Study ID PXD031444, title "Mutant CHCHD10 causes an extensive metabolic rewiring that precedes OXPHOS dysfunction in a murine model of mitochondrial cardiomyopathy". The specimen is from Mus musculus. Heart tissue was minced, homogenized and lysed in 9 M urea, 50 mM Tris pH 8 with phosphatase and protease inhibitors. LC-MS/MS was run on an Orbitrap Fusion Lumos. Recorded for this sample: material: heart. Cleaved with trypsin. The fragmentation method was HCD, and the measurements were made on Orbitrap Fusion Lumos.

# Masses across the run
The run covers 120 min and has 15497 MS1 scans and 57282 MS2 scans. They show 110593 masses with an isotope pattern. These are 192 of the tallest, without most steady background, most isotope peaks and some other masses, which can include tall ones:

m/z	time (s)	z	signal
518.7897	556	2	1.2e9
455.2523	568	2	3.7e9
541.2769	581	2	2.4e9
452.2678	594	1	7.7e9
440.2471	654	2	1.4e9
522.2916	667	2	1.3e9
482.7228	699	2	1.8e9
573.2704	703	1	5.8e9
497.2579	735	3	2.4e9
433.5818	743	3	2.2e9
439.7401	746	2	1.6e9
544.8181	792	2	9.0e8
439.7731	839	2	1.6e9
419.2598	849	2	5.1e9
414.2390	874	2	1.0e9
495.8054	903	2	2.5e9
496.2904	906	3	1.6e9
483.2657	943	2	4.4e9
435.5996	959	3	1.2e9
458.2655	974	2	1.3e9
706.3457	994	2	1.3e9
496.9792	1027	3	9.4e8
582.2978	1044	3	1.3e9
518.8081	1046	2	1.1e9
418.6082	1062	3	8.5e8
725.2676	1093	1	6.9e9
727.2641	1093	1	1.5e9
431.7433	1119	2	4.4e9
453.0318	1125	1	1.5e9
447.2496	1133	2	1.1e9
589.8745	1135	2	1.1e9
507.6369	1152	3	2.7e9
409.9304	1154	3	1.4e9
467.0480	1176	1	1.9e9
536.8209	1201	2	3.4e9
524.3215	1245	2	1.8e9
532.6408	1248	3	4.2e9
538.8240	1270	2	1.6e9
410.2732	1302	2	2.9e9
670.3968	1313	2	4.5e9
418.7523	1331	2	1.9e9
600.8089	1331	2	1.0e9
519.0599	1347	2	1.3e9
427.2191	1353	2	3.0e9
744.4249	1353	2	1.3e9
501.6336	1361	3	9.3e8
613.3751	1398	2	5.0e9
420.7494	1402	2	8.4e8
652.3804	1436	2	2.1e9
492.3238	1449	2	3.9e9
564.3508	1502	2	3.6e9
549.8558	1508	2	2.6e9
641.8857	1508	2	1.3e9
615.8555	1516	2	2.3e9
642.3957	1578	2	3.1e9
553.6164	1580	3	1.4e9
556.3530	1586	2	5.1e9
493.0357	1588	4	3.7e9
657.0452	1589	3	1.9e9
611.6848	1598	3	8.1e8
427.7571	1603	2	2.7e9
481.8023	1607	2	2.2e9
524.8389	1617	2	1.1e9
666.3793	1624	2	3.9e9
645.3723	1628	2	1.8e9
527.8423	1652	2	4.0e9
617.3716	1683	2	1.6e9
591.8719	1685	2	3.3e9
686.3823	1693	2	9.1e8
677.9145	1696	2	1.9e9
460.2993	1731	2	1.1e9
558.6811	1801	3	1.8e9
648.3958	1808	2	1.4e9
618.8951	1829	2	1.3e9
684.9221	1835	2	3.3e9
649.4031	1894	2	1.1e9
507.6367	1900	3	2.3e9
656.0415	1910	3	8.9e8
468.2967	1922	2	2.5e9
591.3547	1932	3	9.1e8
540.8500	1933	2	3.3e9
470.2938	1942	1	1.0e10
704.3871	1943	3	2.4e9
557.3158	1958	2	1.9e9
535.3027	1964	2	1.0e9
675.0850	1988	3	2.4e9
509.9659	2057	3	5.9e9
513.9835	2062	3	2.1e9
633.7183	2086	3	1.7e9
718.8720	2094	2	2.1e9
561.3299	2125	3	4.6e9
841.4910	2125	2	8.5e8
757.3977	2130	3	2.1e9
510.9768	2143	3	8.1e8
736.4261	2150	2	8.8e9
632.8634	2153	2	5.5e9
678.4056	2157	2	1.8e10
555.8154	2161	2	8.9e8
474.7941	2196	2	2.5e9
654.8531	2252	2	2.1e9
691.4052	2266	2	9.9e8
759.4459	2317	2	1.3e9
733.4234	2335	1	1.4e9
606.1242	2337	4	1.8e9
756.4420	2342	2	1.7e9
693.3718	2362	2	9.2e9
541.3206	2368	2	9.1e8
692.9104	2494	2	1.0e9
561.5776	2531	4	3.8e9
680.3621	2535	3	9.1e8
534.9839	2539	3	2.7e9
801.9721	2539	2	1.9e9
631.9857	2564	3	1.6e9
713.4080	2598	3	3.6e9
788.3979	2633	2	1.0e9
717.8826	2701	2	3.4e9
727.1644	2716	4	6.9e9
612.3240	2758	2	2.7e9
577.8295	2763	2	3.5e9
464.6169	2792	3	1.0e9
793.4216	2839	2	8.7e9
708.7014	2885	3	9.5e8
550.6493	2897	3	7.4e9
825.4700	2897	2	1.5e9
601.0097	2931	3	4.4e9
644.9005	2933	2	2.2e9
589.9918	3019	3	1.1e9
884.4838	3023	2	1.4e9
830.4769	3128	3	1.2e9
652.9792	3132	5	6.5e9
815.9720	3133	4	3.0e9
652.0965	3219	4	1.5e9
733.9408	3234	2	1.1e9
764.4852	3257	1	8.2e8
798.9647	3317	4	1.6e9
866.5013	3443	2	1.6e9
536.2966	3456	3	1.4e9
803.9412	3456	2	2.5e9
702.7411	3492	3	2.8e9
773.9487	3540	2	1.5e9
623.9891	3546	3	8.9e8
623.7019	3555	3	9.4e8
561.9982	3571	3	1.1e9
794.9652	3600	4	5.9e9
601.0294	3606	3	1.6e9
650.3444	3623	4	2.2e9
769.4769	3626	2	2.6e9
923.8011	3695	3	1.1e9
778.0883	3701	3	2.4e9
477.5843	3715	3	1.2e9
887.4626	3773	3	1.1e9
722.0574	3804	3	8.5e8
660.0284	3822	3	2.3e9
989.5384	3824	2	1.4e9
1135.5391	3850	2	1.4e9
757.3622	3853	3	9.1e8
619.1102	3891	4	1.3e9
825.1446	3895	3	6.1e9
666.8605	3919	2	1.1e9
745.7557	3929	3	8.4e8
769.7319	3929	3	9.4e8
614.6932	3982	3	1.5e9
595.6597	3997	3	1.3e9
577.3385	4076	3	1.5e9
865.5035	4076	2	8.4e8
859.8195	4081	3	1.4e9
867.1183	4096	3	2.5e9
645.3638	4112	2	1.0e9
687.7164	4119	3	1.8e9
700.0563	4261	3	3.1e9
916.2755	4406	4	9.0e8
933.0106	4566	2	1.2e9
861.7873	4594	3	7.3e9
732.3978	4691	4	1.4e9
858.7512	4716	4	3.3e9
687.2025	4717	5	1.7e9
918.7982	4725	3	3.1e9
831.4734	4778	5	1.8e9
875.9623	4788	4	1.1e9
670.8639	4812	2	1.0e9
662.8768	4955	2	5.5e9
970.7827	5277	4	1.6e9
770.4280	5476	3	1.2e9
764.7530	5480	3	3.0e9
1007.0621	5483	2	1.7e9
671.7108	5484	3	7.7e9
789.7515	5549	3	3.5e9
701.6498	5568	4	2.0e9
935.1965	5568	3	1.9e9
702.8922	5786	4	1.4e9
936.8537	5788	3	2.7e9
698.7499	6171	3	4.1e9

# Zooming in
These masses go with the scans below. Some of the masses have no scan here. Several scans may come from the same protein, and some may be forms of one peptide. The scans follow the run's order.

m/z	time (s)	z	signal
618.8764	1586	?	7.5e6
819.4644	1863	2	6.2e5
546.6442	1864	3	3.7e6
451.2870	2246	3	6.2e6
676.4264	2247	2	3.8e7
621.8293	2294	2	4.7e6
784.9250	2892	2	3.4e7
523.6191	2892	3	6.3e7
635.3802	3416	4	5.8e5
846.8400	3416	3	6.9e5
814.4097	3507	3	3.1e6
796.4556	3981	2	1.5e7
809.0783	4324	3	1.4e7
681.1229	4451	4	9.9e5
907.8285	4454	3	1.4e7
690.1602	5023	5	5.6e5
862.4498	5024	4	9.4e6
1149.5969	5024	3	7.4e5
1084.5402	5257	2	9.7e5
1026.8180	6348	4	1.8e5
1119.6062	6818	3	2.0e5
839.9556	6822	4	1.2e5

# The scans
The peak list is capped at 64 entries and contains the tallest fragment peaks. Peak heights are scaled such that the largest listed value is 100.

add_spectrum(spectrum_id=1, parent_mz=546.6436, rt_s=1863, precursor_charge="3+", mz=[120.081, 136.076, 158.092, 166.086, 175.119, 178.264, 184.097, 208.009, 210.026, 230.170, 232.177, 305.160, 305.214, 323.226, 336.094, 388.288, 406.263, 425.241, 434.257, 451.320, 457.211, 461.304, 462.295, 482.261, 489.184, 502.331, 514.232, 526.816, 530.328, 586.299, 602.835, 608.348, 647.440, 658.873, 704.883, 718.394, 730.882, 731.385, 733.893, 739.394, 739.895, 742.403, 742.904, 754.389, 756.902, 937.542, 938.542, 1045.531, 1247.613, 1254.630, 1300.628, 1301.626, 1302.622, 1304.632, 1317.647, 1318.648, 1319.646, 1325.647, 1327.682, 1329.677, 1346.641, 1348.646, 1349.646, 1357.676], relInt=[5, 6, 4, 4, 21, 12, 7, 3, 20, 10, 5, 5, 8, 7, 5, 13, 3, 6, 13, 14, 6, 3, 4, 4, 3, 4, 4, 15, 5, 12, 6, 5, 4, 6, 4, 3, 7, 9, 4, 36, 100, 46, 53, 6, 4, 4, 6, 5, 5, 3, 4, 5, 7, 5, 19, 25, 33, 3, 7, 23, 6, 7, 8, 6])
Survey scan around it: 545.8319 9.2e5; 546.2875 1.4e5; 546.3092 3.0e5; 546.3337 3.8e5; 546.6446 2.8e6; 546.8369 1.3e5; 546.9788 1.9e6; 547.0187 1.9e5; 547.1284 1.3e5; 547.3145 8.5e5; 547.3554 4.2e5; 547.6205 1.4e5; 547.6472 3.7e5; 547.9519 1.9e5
Peptide call: [TMTpro]-EGK[TMTpro]EYTFR (highly likely, 90%)
Source protein: Titin (Ttn, A2ASS6)
Explained peaks:
immonium F	120.081
immonium Y	136.076
y1-NH3	158.092
y1	175.119
y2-NH3	305.160
cleaved tag	305.214
a1	406.263
b1	434.257
b3++	462.295
b4++	526.816
y4	586.299
y7++	602.835
b5++	608.348
b6++	658.873

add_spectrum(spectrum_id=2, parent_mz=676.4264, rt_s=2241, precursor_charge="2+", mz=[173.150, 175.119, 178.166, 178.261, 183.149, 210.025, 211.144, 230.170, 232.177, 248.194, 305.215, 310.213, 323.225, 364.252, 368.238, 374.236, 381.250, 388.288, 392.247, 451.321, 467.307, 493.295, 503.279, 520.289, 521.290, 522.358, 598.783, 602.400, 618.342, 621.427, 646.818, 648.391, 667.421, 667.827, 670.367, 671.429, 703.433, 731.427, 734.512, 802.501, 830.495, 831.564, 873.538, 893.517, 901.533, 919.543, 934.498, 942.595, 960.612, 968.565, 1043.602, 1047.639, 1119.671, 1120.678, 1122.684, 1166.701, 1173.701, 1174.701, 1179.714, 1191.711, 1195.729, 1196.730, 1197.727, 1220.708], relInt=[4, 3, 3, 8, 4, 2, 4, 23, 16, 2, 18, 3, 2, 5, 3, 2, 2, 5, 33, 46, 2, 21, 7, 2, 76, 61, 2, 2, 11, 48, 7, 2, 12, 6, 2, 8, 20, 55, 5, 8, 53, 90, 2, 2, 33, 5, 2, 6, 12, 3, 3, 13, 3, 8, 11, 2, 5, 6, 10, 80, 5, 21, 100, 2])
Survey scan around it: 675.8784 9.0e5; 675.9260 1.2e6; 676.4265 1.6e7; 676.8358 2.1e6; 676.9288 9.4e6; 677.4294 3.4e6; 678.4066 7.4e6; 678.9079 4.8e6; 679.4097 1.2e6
Peptide call: [TMTpro]-SEPIVAK[TMTpro] (almost certain, 99%)
Source protein: Titin (Ttn, A2ASS6)
Explained peaks:
int. PI-CO	183.149
int. PI	211.144
cleaved tag	305.215
int. PIV	310.213
a1	364.252
int. PIVA	381.250
b1	392.247
y1	451.321
a2	493.295
b2-H2O	503.279
b2	521.290
y2	522.358
b3	618.342
y3	621.427
precursor-H2O++	667.421
a4	703.433
b4	731.427
y4	734.512
a5	802.501
b5	830.495
y5	831.564
a6	873.538
b6	901.533
y6-H2O	942.595
y6	960.612

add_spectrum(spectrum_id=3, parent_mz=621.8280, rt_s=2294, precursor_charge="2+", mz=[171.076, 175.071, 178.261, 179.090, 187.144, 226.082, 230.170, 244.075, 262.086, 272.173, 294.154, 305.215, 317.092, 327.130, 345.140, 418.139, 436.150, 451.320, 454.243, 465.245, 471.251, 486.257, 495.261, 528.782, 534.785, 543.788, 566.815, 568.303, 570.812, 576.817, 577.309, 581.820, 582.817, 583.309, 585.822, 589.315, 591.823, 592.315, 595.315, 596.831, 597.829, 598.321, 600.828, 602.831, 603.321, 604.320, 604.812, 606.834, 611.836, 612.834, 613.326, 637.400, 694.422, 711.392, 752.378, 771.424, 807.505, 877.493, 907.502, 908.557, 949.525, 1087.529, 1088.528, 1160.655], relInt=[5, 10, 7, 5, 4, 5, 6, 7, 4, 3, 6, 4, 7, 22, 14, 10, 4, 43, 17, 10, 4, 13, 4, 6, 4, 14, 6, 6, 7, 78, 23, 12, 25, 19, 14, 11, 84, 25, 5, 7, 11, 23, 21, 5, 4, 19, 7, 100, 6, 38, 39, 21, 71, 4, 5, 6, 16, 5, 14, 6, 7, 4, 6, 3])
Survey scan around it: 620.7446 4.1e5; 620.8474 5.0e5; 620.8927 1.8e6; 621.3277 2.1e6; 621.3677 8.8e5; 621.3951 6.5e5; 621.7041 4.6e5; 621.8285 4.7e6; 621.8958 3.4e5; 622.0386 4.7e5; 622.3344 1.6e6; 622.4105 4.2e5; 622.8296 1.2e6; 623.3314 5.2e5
Peptide call: SSC[Carbamidomethyl]TIGWK[TMTpro] (almost certain, 99%)
Source protein: Titin (Ttn, A2ASS6)
Explained peaks:
b2	175.071
cleaved tag	305.215
b3-H2O	317.092
b4-H2O	418.139
b4	436.150
y1	451.320
y2	637.400
y3	694.422
y4	807.505
y5	908.557

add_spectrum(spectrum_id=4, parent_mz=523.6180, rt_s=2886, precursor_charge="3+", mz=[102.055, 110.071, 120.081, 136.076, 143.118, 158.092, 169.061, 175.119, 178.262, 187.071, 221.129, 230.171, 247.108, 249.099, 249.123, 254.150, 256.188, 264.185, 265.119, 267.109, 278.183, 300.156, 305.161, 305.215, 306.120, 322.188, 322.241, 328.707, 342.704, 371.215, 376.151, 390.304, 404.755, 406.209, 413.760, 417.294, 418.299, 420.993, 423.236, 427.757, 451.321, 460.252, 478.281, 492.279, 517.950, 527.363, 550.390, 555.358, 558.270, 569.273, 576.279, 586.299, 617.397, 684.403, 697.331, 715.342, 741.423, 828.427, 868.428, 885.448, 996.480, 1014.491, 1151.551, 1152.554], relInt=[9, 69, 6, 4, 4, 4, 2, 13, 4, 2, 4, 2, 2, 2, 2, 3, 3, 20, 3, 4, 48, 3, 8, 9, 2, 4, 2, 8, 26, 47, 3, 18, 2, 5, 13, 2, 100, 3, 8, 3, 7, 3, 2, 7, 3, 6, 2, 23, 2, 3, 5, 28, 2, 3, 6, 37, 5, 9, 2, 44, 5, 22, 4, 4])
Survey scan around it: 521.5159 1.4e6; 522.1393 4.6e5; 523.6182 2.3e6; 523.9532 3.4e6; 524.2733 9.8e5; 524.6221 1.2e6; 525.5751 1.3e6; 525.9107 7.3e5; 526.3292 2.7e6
Peptide call: [TMTpro]-LHEGIEYTFR (almost certain, 99%)
Source protein: Titin (Ttn, A2ASS6)
Explained peaks:
immonium E	102.055
immonium H	110.071
immonium F	120.081
immonium Y	136.076
y1-NH3	158.092
int. EG-H2O	169.061
y1	175.119
int. EG	187.071
int. TF-CO	221.129
int. YT-H2O	247.108
int. HE-H2O	249.099
int. TF	249.123
int. YT	265.119
int. HE	267.109
b2++	278.183
int. EGI	300.156
y2-NH3	305.161
cleaved tag	305.215
y2	322.188
b3++	342.704
b4++	371.215
a1	390.304
y3-NH3	406.209
b1	418.299
y3	423.236
b5++	427.757
b6++	492.279
a2	527.363
b2	555.358
y4-NH3	569.273
y9++	576.279
y4	586.299
b3	684.403
y5-H2O	697.331
y5	715.342
b4	741.423
y6	828.427
y7-NH3	868.428
y7	885.448
y8-H2O	996.480
y8	1014.491
y9	1151.551
y9 13C	1152.554

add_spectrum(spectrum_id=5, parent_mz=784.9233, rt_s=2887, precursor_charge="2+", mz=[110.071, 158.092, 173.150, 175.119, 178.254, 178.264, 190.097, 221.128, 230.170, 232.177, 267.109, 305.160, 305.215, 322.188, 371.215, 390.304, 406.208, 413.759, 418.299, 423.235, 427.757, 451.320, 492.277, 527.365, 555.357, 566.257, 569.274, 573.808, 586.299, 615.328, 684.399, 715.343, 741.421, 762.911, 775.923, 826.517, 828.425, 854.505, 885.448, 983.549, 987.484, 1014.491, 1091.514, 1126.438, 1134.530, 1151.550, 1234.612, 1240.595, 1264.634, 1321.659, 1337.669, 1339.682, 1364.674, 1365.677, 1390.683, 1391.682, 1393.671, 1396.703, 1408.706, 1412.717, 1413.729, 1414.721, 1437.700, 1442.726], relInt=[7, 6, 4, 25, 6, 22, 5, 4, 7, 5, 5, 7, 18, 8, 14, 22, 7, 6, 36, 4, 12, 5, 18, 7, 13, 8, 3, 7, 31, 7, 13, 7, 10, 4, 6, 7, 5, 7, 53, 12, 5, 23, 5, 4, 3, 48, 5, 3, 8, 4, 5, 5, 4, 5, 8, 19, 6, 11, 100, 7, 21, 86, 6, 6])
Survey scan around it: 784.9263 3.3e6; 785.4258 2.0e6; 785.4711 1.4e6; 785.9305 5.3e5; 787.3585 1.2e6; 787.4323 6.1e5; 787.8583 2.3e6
The same neutral mass as scan 4, in a different charge state and at about the same time. Shared peaks include that scan's y2, y3, y4, y5, y6, y7, y8 and y9.
Peptide call: [TMTpro]-LHEGIEYTFR (almost certain, 99%)
Source protein: Titin (Ttn, A2ASS6)
Explained peaks:
immonium H	110.071
y1-NH3	158.092
y1	175.119
int. HE	267.109
y2-NH3	305.160
cleaved tag	305.215
y2	322.188
a1	390.304
y3-NH3	406.208
b1	418.299
y3	423.235
b5++	427.757
b6++	492.277
a2	527.365
b2	555.357
y4-NH3	569.274
b7++	573.808
y4	586.299
b8-H2O++	615.328
b3	684.399
y5	715.343
b4	741.421
precursor-H2O++	775.923
a5	826.517
y6	828.425
b5	854.505
y7	885.448
b6	983.549
y8	1014.491
y9-NH3	1134.530
y9	1151.550

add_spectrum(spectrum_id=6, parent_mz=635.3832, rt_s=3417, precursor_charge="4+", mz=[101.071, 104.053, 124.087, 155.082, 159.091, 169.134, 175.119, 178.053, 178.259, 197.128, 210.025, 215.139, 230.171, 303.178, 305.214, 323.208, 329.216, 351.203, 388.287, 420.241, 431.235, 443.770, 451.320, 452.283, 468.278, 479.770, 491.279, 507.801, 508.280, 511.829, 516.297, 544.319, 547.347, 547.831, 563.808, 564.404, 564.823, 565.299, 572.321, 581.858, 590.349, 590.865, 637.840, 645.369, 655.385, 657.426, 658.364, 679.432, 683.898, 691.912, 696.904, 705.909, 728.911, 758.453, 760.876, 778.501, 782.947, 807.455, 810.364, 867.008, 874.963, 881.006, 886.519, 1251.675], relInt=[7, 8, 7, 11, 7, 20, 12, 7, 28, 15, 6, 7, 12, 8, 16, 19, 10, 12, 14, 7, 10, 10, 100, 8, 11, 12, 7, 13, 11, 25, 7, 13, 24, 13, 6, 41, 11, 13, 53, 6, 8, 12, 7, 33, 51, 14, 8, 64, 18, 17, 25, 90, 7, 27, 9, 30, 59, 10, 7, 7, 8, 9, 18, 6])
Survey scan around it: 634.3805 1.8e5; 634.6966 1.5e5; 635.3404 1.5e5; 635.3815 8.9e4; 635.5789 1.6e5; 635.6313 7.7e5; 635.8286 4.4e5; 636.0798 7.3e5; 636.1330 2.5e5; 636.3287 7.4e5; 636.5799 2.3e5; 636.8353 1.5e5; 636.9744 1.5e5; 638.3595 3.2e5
Peptide call: [TMTpro]-DAVK[TMTpro]ASETPGPVVDLK[TMTpro] (almost certain, 99%)
Source protein: Titin (Ttn, A2ASS6)
Explained peaks:
int. PG	155.082
int. PV-CO	169.134
int. PV	197.128
cleaved tag	305.214
int. PGPV	351.203
b1	420.241
y1	451.320
b2	491.279
b4++	511.829
b5++	547.347
y2	564.404
int. PGPVVD	565.299
b6-H2O++	581.858
b3	590.349
b6++	590.865
b7++	655.385
y3	679.432
b8-H2O++	696.904
b8++	705.909
y4	778.501
b10++	782.947
b12++	881.006

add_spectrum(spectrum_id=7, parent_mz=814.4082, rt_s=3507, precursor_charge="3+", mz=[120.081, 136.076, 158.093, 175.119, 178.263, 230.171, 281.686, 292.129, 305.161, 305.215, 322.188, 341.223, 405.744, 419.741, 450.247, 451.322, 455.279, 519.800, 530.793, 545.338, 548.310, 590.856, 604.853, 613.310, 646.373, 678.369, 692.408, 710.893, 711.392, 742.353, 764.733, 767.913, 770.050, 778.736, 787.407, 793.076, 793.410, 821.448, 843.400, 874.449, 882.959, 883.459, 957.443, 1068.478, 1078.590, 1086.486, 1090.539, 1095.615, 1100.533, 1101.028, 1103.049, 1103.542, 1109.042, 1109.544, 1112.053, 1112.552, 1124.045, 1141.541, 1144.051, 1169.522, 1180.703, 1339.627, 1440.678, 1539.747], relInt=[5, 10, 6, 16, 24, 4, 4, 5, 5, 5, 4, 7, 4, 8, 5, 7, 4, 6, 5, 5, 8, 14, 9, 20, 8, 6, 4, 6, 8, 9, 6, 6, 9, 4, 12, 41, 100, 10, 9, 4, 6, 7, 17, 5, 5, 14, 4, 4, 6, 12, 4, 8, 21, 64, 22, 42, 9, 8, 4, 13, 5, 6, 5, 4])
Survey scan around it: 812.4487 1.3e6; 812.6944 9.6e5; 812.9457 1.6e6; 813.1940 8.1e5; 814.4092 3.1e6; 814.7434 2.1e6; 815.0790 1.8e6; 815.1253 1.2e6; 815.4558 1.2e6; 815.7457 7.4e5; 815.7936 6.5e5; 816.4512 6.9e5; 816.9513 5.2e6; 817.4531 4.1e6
Peptide call: [TMTpro]-TRFEVTGLM[Oxidation]ENTEYQFR (almost certain, 99%)
Source protein: Titin (Ttn, A2ASS6)
Explained peaks:
immonium F	120.081
immonium Y	136.076
y1-NH3	158.093
y1	175.119
b2++	281.686
y2-NH3	305.161
cleaved tag	305.215
y2	322.188
b4++	419.741
y3	450.247
b6++	519.800
b2-NH3	545.338
b7++	548.310
b8++	604.853
y4	613.310
b9++	678.369
b3-NH3	692.408
y5	742.353
precursor-CH4SO+++	793.076
precursor-CH4SO+++ 13C	793.410
b4-NH3	821.448
y6	843.400
y7	957.443
y8-H2O	1068.478
b7-NH3	1078.590
y8	1086.486
b7	1095.615
y9-CH4SO	1169.522
y11-CH4SO	1339.627
y12-CH4SO	1440.678
y13-CH4SO	1539.747

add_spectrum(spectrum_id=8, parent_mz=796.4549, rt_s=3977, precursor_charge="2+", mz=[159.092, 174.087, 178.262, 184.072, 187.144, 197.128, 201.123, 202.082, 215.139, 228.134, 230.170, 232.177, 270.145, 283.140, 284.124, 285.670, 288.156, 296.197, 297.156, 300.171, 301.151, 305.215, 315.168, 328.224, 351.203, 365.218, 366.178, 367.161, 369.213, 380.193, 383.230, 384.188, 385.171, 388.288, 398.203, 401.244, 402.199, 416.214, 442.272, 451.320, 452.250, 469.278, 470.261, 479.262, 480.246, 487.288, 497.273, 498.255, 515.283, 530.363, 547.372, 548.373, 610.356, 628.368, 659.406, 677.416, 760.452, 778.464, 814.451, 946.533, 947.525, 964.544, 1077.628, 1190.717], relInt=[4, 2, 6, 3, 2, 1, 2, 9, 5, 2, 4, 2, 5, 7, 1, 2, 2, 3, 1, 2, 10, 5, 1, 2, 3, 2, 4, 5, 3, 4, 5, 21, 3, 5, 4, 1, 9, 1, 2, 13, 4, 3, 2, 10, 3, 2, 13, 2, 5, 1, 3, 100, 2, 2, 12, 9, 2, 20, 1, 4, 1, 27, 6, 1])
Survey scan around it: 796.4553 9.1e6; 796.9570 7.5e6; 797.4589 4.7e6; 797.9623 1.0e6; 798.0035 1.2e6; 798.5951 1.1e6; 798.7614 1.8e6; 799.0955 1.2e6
Peptide call: NSVTLIWTEPK[TMTpro] (almost certain, 99%)
Source protein: Titin (Ttn, A2ASS6)
Explained peaks:
immonium W	159.092
a2	174.087
b2-H2O	184.072
int. TL-CO	187.144
int. TL-H2O	197.128
int. VT	201.123
b2	202.082
int. TL	215.139
int. SVT-H2O	270.145
b3-H2O	283.140
b3-NH3	284.124
int. SVT	288.156
int. IW	300.171
b3	301.151
cleaved tag	305.215
int. TLI	328.224
b4-H2O	384.188
b4-NH3	385.171
b4	402.199
y1	451.320
a5	487.288
b5-H2O	497.273
b5-NH3	498.255
b5	515.283
y2-H2O	530.363
y2	548.373
b6-H2O	610.356
b6	628.368
y3-H2O	659.406
y3	677.416
y4-H2O	760.452
y4	778.464
b7	814.451
y5-H2O	946.533
y5-NH3	947.525
y5	964.544
y6	1077.628
y7	1190.717

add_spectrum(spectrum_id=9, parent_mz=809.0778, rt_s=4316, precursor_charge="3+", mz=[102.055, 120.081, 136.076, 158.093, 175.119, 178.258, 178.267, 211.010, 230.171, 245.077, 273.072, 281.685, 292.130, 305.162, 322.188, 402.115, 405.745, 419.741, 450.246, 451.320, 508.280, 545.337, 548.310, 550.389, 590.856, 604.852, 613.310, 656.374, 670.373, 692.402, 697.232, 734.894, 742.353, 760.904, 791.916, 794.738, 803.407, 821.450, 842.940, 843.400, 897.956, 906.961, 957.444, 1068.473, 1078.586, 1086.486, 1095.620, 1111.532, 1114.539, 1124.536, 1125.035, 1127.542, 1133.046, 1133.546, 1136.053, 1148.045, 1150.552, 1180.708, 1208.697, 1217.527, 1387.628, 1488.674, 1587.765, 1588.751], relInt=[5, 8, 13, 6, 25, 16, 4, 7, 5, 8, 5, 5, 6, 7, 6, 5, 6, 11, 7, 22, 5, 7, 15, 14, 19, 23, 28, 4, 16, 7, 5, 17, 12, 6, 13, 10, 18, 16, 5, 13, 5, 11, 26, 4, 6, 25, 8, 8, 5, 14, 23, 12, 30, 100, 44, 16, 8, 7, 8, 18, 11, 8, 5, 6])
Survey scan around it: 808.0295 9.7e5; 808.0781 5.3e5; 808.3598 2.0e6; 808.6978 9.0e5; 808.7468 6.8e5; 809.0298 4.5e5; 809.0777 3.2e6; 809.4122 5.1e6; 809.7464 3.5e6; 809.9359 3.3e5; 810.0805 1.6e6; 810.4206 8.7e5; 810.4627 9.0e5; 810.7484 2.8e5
Relative to scan 7, the neutral mass is about 15.99 Da lighter. Shared peaks include that scan's y1, y2, y3, y4, y5, y6, y7 and y8. Shifted by that mass, divided by the ion's charge: scan 7's b9++ to 670.373.
Peptide call: [TMTpro]-TRFEVTGLMENTEYQFR (almost certain, 99%)
Source protein: Titin (Ttn, A2ASS6)
Explained peaks:
immonium E	102.055
immonium F	120.081
immonium Y	136.076
y1-NH3	158.093
y1	175.119
b2++	281.685
int. YQ	292.130
y2-NH3	305.162
y2	322.188
b4++	419.741
y3	450.246
b2-NH3	545.337
b7++	548.310
b8++	604.852
y4	613.310
b9++	670.373
b3-NH3	692.402
b10++	734.894
y5	742.353
b11++	791.916
precursor-NH3+++	803.407
b4-NH3	821.450
y6	843.400
b13-H2O++	897.956
b13++	906.961
y7	957.444
y8-H2O	1068.473
b7-NH3	1078.586
y8	1086.486
b7	1095.620
a8	1180.708
b8	1208.697
y9	1217.527
y11	1387.628
y12	1488.674

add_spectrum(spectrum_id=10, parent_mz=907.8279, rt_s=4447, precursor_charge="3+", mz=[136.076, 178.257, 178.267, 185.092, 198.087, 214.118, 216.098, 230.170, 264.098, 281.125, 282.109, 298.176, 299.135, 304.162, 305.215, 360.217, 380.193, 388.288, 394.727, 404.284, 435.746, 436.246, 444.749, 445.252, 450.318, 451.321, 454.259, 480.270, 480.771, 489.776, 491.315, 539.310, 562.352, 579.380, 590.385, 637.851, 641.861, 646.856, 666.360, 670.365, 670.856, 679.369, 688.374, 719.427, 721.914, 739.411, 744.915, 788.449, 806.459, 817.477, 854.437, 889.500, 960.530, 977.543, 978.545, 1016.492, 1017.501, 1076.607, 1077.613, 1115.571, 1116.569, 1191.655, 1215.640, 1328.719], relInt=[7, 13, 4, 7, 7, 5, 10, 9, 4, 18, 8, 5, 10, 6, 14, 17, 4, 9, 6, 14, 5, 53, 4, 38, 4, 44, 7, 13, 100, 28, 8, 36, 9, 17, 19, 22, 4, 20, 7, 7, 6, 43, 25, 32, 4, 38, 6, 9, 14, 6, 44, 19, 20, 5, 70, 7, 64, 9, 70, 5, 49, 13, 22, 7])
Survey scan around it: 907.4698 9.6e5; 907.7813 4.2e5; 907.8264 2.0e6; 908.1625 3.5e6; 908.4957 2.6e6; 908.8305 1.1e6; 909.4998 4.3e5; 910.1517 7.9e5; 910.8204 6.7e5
Peptide call: [TMTpro]-VSVESTAVNTTLVVYDC[Carbamidomethyl]QK[TMTpro] (almost certain, 99%)
Source protein: Titin (Ttn, A2ASS6)
Explained peaks:
immonium Y	136.076
int. NT-H2O	198.087
int. VN	214.118
int. NT	216.098
cleaved tag	305.215
b1	404.284
y1	451.321
b2	491.315
y2-NH3	562.352
y2	579.380
b3	590.385
b4	719.427
y3	739.411
b5-H2O	788.449
b5	806.459
y4	854.437
b6-H2O	889.500
b7-H2O	960.530
b7	978.545
y5	1017.501
b8	1077.613
y6	1116.569
b9	1191.655
y7	1215.640
y8	1328.719

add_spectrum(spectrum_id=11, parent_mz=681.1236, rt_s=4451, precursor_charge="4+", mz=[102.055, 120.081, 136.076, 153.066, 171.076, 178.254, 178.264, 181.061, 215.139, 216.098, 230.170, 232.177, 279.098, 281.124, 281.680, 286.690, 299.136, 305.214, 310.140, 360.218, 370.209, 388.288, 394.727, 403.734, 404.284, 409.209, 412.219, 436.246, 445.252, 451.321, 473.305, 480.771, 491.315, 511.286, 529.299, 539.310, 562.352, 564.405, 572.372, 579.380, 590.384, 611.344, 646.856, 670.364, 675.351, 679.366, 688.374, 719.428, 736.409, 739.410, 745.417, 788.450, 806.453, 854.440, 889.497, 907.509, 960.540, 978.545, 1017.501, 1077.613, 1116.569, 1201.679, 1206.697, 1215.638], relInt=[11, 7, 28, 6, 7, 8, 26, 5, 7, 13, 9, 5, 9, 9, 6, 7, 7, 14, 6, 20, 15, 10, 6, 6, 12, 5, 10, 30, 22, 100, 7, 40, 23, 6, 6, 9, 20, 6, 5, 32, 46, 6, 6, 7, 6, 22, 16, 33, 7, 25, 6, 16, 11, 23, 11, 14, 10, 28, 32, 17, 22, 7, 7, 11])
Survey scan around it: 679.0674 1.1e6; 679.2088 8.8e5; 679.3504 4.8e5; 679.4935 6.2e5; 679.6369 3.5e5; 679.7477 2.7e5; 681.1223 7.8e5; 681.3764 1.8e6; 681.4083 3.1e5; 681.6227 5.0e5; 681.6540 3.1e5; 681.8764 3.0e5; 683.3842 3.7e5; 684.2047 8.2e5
The same neutral mass as scan 10, at another charge and at about the same time. Shared peaks include scan 10's b8, y1, y2, y3, y4, y5, y6 and y7.
Peptide call: [TMTpro]-VSVESTAVNTTLVVYDC[Carbamidomethyl]QK[TMTpro] (almost certain, 99%)
Source protein: Titin (Ttn, A2ASS6)
Explained peaks:
immonium E	102.055
immonium Y	136.076
int. TL	215.139
int. NT	216.098
int. YD	279.098
y2-NH3++	281.680
cleaved tag	305.214
y3++	370.209
b1	404.284
y1	451.321
b2-H2O	473.305
b2	491.315
y2-NH3	562.352
b3-H2O	572.372
y2	579.380
b3	590.384
b4	719.428
y3	739.410
b5-H2O	788.450
b5	806.453
y4	854.440
b6-H2O	889.497
b6	907.509
b7-H2O	960.540
b7	978.545
y5	1017.501
b8	1077.613
y6	1116.569
y7	1215.638

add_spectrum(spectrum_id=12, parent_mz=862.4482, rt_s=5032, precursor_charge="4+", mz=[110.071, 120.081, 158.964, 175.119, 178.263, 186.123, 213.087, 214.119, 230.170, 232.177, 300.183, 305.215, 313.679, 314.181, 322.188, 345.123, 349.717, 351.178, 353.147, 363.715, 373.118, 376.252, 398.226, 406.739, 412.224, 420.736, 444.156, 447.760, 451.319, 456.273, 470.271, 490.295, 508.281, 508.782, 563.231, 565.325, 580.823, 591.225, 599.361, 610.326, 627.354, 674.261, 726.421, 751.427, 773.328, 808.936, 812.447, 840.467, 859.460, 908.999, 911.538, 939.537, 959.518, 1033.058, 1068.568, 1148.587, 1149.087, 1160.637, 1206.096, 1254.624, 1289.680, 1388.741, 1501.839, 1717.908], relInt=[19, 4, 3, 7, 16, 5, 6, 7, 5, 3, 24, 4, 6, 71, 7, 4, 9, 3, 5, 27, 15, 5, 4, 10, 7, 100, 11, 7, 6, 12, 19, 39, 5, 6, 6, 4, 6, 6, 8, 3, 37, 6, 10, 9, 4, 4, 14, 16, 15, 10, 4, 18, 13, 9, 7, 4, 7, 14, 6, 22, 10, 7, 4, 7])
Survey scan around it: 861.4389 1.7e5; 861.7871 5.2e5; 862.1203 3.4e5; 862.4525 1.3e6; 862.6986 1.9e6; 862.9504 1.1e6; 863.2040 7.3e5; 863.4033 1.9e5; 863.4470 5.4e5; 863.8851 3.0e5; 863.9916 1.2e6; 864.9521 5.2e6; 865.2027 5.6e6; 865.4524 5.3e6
Peptide call: [TMTpro]-ANHVNVPDC[Carbamidomethyl]AFTVTDLVEGGK[TMTpro]YEFR (almost certain, 99%)
Source protein: Titin (Ttn, A2ASS6)
Explained peaks:
immonium H	110.071
immonium F	120.081
y1	175.119
int. VN-CO	186.123
int. PD	213.087
int. VN	214.119
cleaved tag	305.215
b3++	314.181
y2	322.188
int. NHV	351.178
b4++	363.715
int. PDC[Carbamidomethyl]	373.118
b1	376.252
b5-NH3++	412.224
b5++	420.736
int. PDC[Carbamidomethyl]A	444.156
b6++	470.271
b2	490.295
y7++	580.823
int. PDC[Carbamidomethyl]AF	591.225
a3	599.361
b3-NH3	610.326
b3	627.354
b4	726.421
y10++	751.427
y11++	808.936
b5	840.467
y12++	859.460
y13++	908.999
a6	911.538
b6	939.537
y14++	959.518
y15++	1033.058
y16++	1068.568
y17++	1148.587
y17++ 13C	1149.087
y7	1160.637
y18++	1206.096
y19++	1254.624
y8	1289.680
y9	1388.741
y10	1501.839
y12	1717.908

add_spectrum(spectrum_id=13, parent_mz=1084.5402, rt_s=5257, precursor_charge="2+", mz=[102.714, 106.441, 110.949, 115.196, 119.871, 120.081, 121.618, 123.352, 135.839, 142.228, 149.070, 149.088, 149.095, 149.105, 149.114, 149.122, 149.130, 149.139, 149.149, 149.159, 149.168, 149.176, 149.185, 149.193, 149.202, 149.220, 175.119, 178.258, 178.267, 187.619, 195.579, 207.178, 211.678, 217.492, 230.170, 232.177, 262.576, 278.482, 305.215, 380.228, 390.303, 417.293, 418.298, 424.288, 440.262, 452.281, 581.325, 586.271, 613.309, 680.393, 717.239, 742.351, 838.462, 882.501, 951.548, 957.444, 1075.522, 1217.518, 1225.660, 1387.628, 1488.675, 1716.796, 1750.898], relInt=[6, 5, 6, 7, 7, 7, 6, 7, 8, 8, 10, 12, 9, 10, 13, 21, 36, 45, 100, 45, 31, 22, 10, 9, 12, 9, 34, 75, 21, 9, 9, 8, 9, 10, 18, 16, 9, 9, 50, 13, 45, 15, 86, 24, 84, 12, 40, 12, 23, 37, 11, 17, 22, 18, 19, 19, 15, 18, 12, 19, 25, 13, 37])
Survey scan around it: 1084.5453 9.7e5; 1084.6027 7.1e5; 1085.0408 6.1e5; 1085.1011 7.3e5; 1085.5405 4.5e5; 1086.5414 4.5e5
Against scan 9, this peptide measures about 257.15 Da lighter. Shared peaks include that scan's y1, y4, y5, y7, y9, y11 and y12. Shifted by that mass: that scan's b7 to 838.462 (b5 here), b8 to 951.548 (b6 here).
Peptide call: [TMTpro]-FEVTGLMENTEYQFR (almost certain, 99%)
Source protein: Titin (Ttn, A2ASS6)
Explained peaks:
immonium F	120.081
y1	175.119
cleaved tag	305.215
a1	424.288
b1	452.281
b2	581.325
y4	613.309
b3	680.393
y5	742.351
b5	838.462
b6	951.548
y7	957.444
precursor-H2O++	1075.522
y9	1217.518
y11	1387.628
y12	1488.675
y14	1716.796

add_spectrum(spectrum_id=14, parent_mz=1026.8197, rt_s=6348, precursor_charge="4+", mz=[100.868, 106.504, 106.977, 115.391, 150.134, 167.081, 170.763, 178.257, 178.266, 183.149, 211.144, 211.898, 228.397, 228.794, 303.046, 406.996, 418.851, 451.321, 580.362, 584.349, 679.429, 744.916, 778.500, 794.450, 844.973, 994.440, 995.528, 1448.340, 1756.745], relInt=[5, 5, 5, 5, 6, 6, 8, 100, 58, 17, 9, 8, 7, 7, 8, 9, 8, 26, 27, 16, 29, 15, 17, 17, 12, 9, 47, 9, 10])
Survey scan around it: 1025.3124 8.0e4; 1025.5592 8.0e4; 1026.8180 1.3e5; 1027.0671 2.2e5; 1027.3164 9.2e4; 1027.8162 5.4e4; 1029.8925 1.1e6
Peptide call: [TMTpro]-EVSK[TMTpro]DSAYVTWDPPIIDGGSPIINYVVEK[TMTpro] (highly likely, 90%)
Source protein: Titin (Ttn, A2ASS6)
Explained peaks:
int. PI-CO	183.149
int. PI	211.144
y1	451.321
y2	580.362
b5++	584.349
y3	679.429
b8++	744.916
y4	778.500
b9++	794.450
b10++	844.973
b12++	995.528

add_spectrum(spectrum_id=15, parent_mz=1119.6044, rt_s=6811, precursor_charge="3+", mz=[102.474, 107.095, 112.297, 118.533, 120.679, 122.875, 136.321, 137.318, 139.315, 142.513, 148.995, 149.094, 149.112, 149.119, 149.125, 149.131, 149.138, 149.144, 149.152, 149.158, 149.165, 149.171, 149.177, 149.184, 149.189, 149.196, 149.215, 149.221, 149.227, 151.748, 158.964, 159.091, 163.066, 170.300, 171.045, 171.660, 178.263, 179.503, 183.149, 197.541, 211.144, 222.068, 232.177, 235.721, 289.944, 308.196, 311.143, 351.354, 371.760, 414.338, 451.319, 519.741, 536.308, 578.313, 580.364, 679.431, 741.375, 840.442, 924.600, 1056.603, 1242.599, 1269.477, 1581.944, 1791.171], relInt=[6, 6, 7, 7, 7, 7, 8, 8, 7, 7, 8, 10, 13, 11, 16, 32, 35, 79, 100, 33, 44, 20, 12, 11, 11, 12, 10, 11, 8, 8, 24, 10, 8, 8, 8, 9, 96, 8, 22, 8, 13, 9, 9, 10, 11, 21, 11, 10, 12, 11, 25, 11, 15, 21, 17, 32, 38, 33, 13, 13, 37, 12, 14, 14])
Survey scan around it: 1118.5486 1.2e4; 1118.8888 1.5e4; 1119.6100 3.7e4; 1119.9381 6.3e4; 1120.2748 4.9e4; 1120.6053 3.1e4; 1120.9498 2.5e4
Relative to scan 14, this peptide measures about 747.46 Da lighter. The peaks in common include that scan's y1, y2 and y3.
Peptide call: [TMTpro]-DSAYVTWDPPIIDGGSPIINYVVEK[TMTpro] (highly likely, 90%)
Source protein: Titin (Ttn, A2ASS6)
Explained peaks:
immonium W	159.091
y1	451.319
b3	578.313
y2	580.364
y3	679.431
b4	741.375
b5	840.442
b8	1242.599

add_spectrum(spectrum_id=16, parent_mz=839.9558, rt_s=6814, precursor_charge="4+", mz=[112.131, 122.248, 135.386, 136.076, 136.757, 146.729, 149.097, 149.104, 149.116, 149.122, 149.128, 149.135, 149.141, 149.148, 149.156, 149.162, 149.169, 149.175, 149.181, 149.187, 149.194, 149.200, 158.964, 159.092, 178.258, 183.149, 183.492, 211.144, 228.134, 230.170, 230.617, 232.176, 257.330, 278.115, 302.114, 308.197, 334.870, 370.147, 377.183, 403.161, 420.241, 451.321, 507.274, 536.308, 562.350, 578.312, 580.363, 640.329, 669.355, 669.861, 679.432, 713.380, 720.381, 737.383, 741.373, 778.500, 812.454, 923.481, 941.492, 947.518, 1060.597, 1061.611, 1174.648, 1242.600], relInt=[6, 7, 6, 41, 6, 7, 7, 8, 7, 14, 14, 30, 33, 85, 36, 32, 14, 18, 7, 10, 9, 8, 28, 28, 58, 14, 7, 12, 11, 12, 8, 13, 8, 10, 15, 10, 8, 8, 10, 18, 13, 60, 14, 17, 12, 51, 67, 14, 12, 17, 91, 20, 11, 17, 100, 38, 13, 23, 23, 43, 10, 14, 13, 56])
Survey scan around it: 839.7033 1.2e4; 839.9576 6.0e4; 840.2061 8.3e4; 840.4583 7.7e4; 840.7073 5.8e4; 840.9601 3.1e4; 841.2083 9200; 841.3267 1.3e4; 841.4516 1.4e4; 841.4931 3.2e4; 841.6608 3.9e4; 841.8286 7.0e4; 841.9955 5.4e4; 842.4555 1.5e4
The same neutral mass as scan 15, at another charge and at about the same time. Recurring here: scan 15's b3, b4, b8, y1, y2 and y3.
Peptide call: [TMTpro]-DSAYVTWDPPIIDGGSPIINYVVEK[TMTpro] (highly likely, 90%)
Source protein: Titin (Ttn, A2ASS6)
Explained peaks:
immonium Y	136.076
immonium W	159.092
int. PI-CO	183.149
int. PI	211.144
int. IN	228.134
int. NY	278.115
int. WD	302.114
int. PPI	308.197
int. NYV	377.183
int. TWD	403.161
b1	420.241
y1	451.321
b2	507.274
int. PPIID	536.308
y2-H2O	562.350
b3	578.312
y2	580.363
y3	679.432
a4	713.380
b4	741.373
y4	778.500
b6-H2O	923.481
b6	941.492
b8	1242.600

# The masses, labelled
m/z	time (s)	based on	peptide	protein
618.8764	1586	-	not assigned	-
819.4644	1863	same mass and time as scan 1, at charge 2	[TMTpro]-EGK[TMTpro]EYTFR	Ttn
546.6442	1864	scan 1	[TMTpro]-EGK[TMTpro]EYTFR	Ttn
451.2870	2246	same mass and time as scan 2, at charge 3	[TMTpro]-SEPIVAK[TMTpro]	Ttn
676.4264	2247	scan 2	[TMTpro]-SEPIVAK[TMTpro]	Ttn
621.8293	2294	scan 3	SSC[Carbamidomethyl]TIGWK[TMTpro]	Ttn
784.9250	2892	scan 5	[TMTpro]-LHEGIEYTFR	Ttn
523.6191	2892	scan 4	[TMTpro]-LHEGIEYTFR	Ttn
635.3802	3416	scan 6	[TMTpro]-DAVK[TMTpro]ASETPGPVVDLK[TMTpro]	Ttn
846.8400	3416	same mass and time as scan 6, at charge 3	[TMTpro]-DAVK[TMTpro]ASETPGPVVDLK[TMTpro]	Ttn
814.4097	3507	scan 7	[TMTpro]-TRFEVTGLM[Oxidation]ENTEYQFR	Ttn
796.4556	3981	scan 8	NSVTLIWTEPK[TMTpro]	Ttn
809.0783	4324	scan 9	[TMTpro]-TRFEVTGLMENTEYQFR	Ttn
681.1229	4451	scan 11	[TMTpro]-VSVESTAVNTTLVVYDC[Carbamidomethyl]QK[TMTpro]	Ttn
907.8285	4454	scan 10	[TMTpro]-VSVESTAVNTTLVVYDC[Carbamidomethyl]QK[TMTpro]	Ttn
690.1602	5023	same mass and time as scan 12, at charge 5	[TMTpro]-ANHVNVPDC[Carbamidomethyl]AFTVTDLVEGGK[TMTpro]YEFR	Ttn
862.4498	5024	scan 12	[TMTpro]-ANHVNVPDC[Carbamidomethyl]AFTVTDLVEGGK[TMTpro]YEFR	Ttn
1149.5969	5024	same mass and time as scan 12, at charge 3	[TMTpro]-ANHVNVPDC[Carbamidomethyl]AFTVTDLVEGGK[TMTpro]YEFR	Ttn
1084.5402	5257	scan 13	[TMTpro]-FEVTGLMENTEYQFR	Ttn
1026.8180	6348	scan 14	[TMTpro]-EVSK[TMTpro]DSAYVTWDPPIIDGGSPIINYVVEK[TMTpro]	Ttn
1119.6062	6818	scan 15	[TMTpro]-DSAYVTWDPPIIDGGSPIINYVVEK[TMTpro]	Ttn
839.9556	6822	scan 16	[TMTpro]-DSAYVTWDPPIIDGGSPIINYVVEK[TMTpro]	Ttn

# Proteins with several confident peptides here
- Scans 1, 2, 3, 4, 5, 6, 7, 8, 9, 10, 11, 12, 13, 14, 15 and 16: 12 peptides of Titin (Ttn, A2ASS6). These scans cover residues 21436-21452, 21586-21614, 21665-21680, 21687-21694, 21736-21743, 21818-21836, 21929-21938, 21953-21959, 22077-22087 and 22112-22136 of its 35213 residues.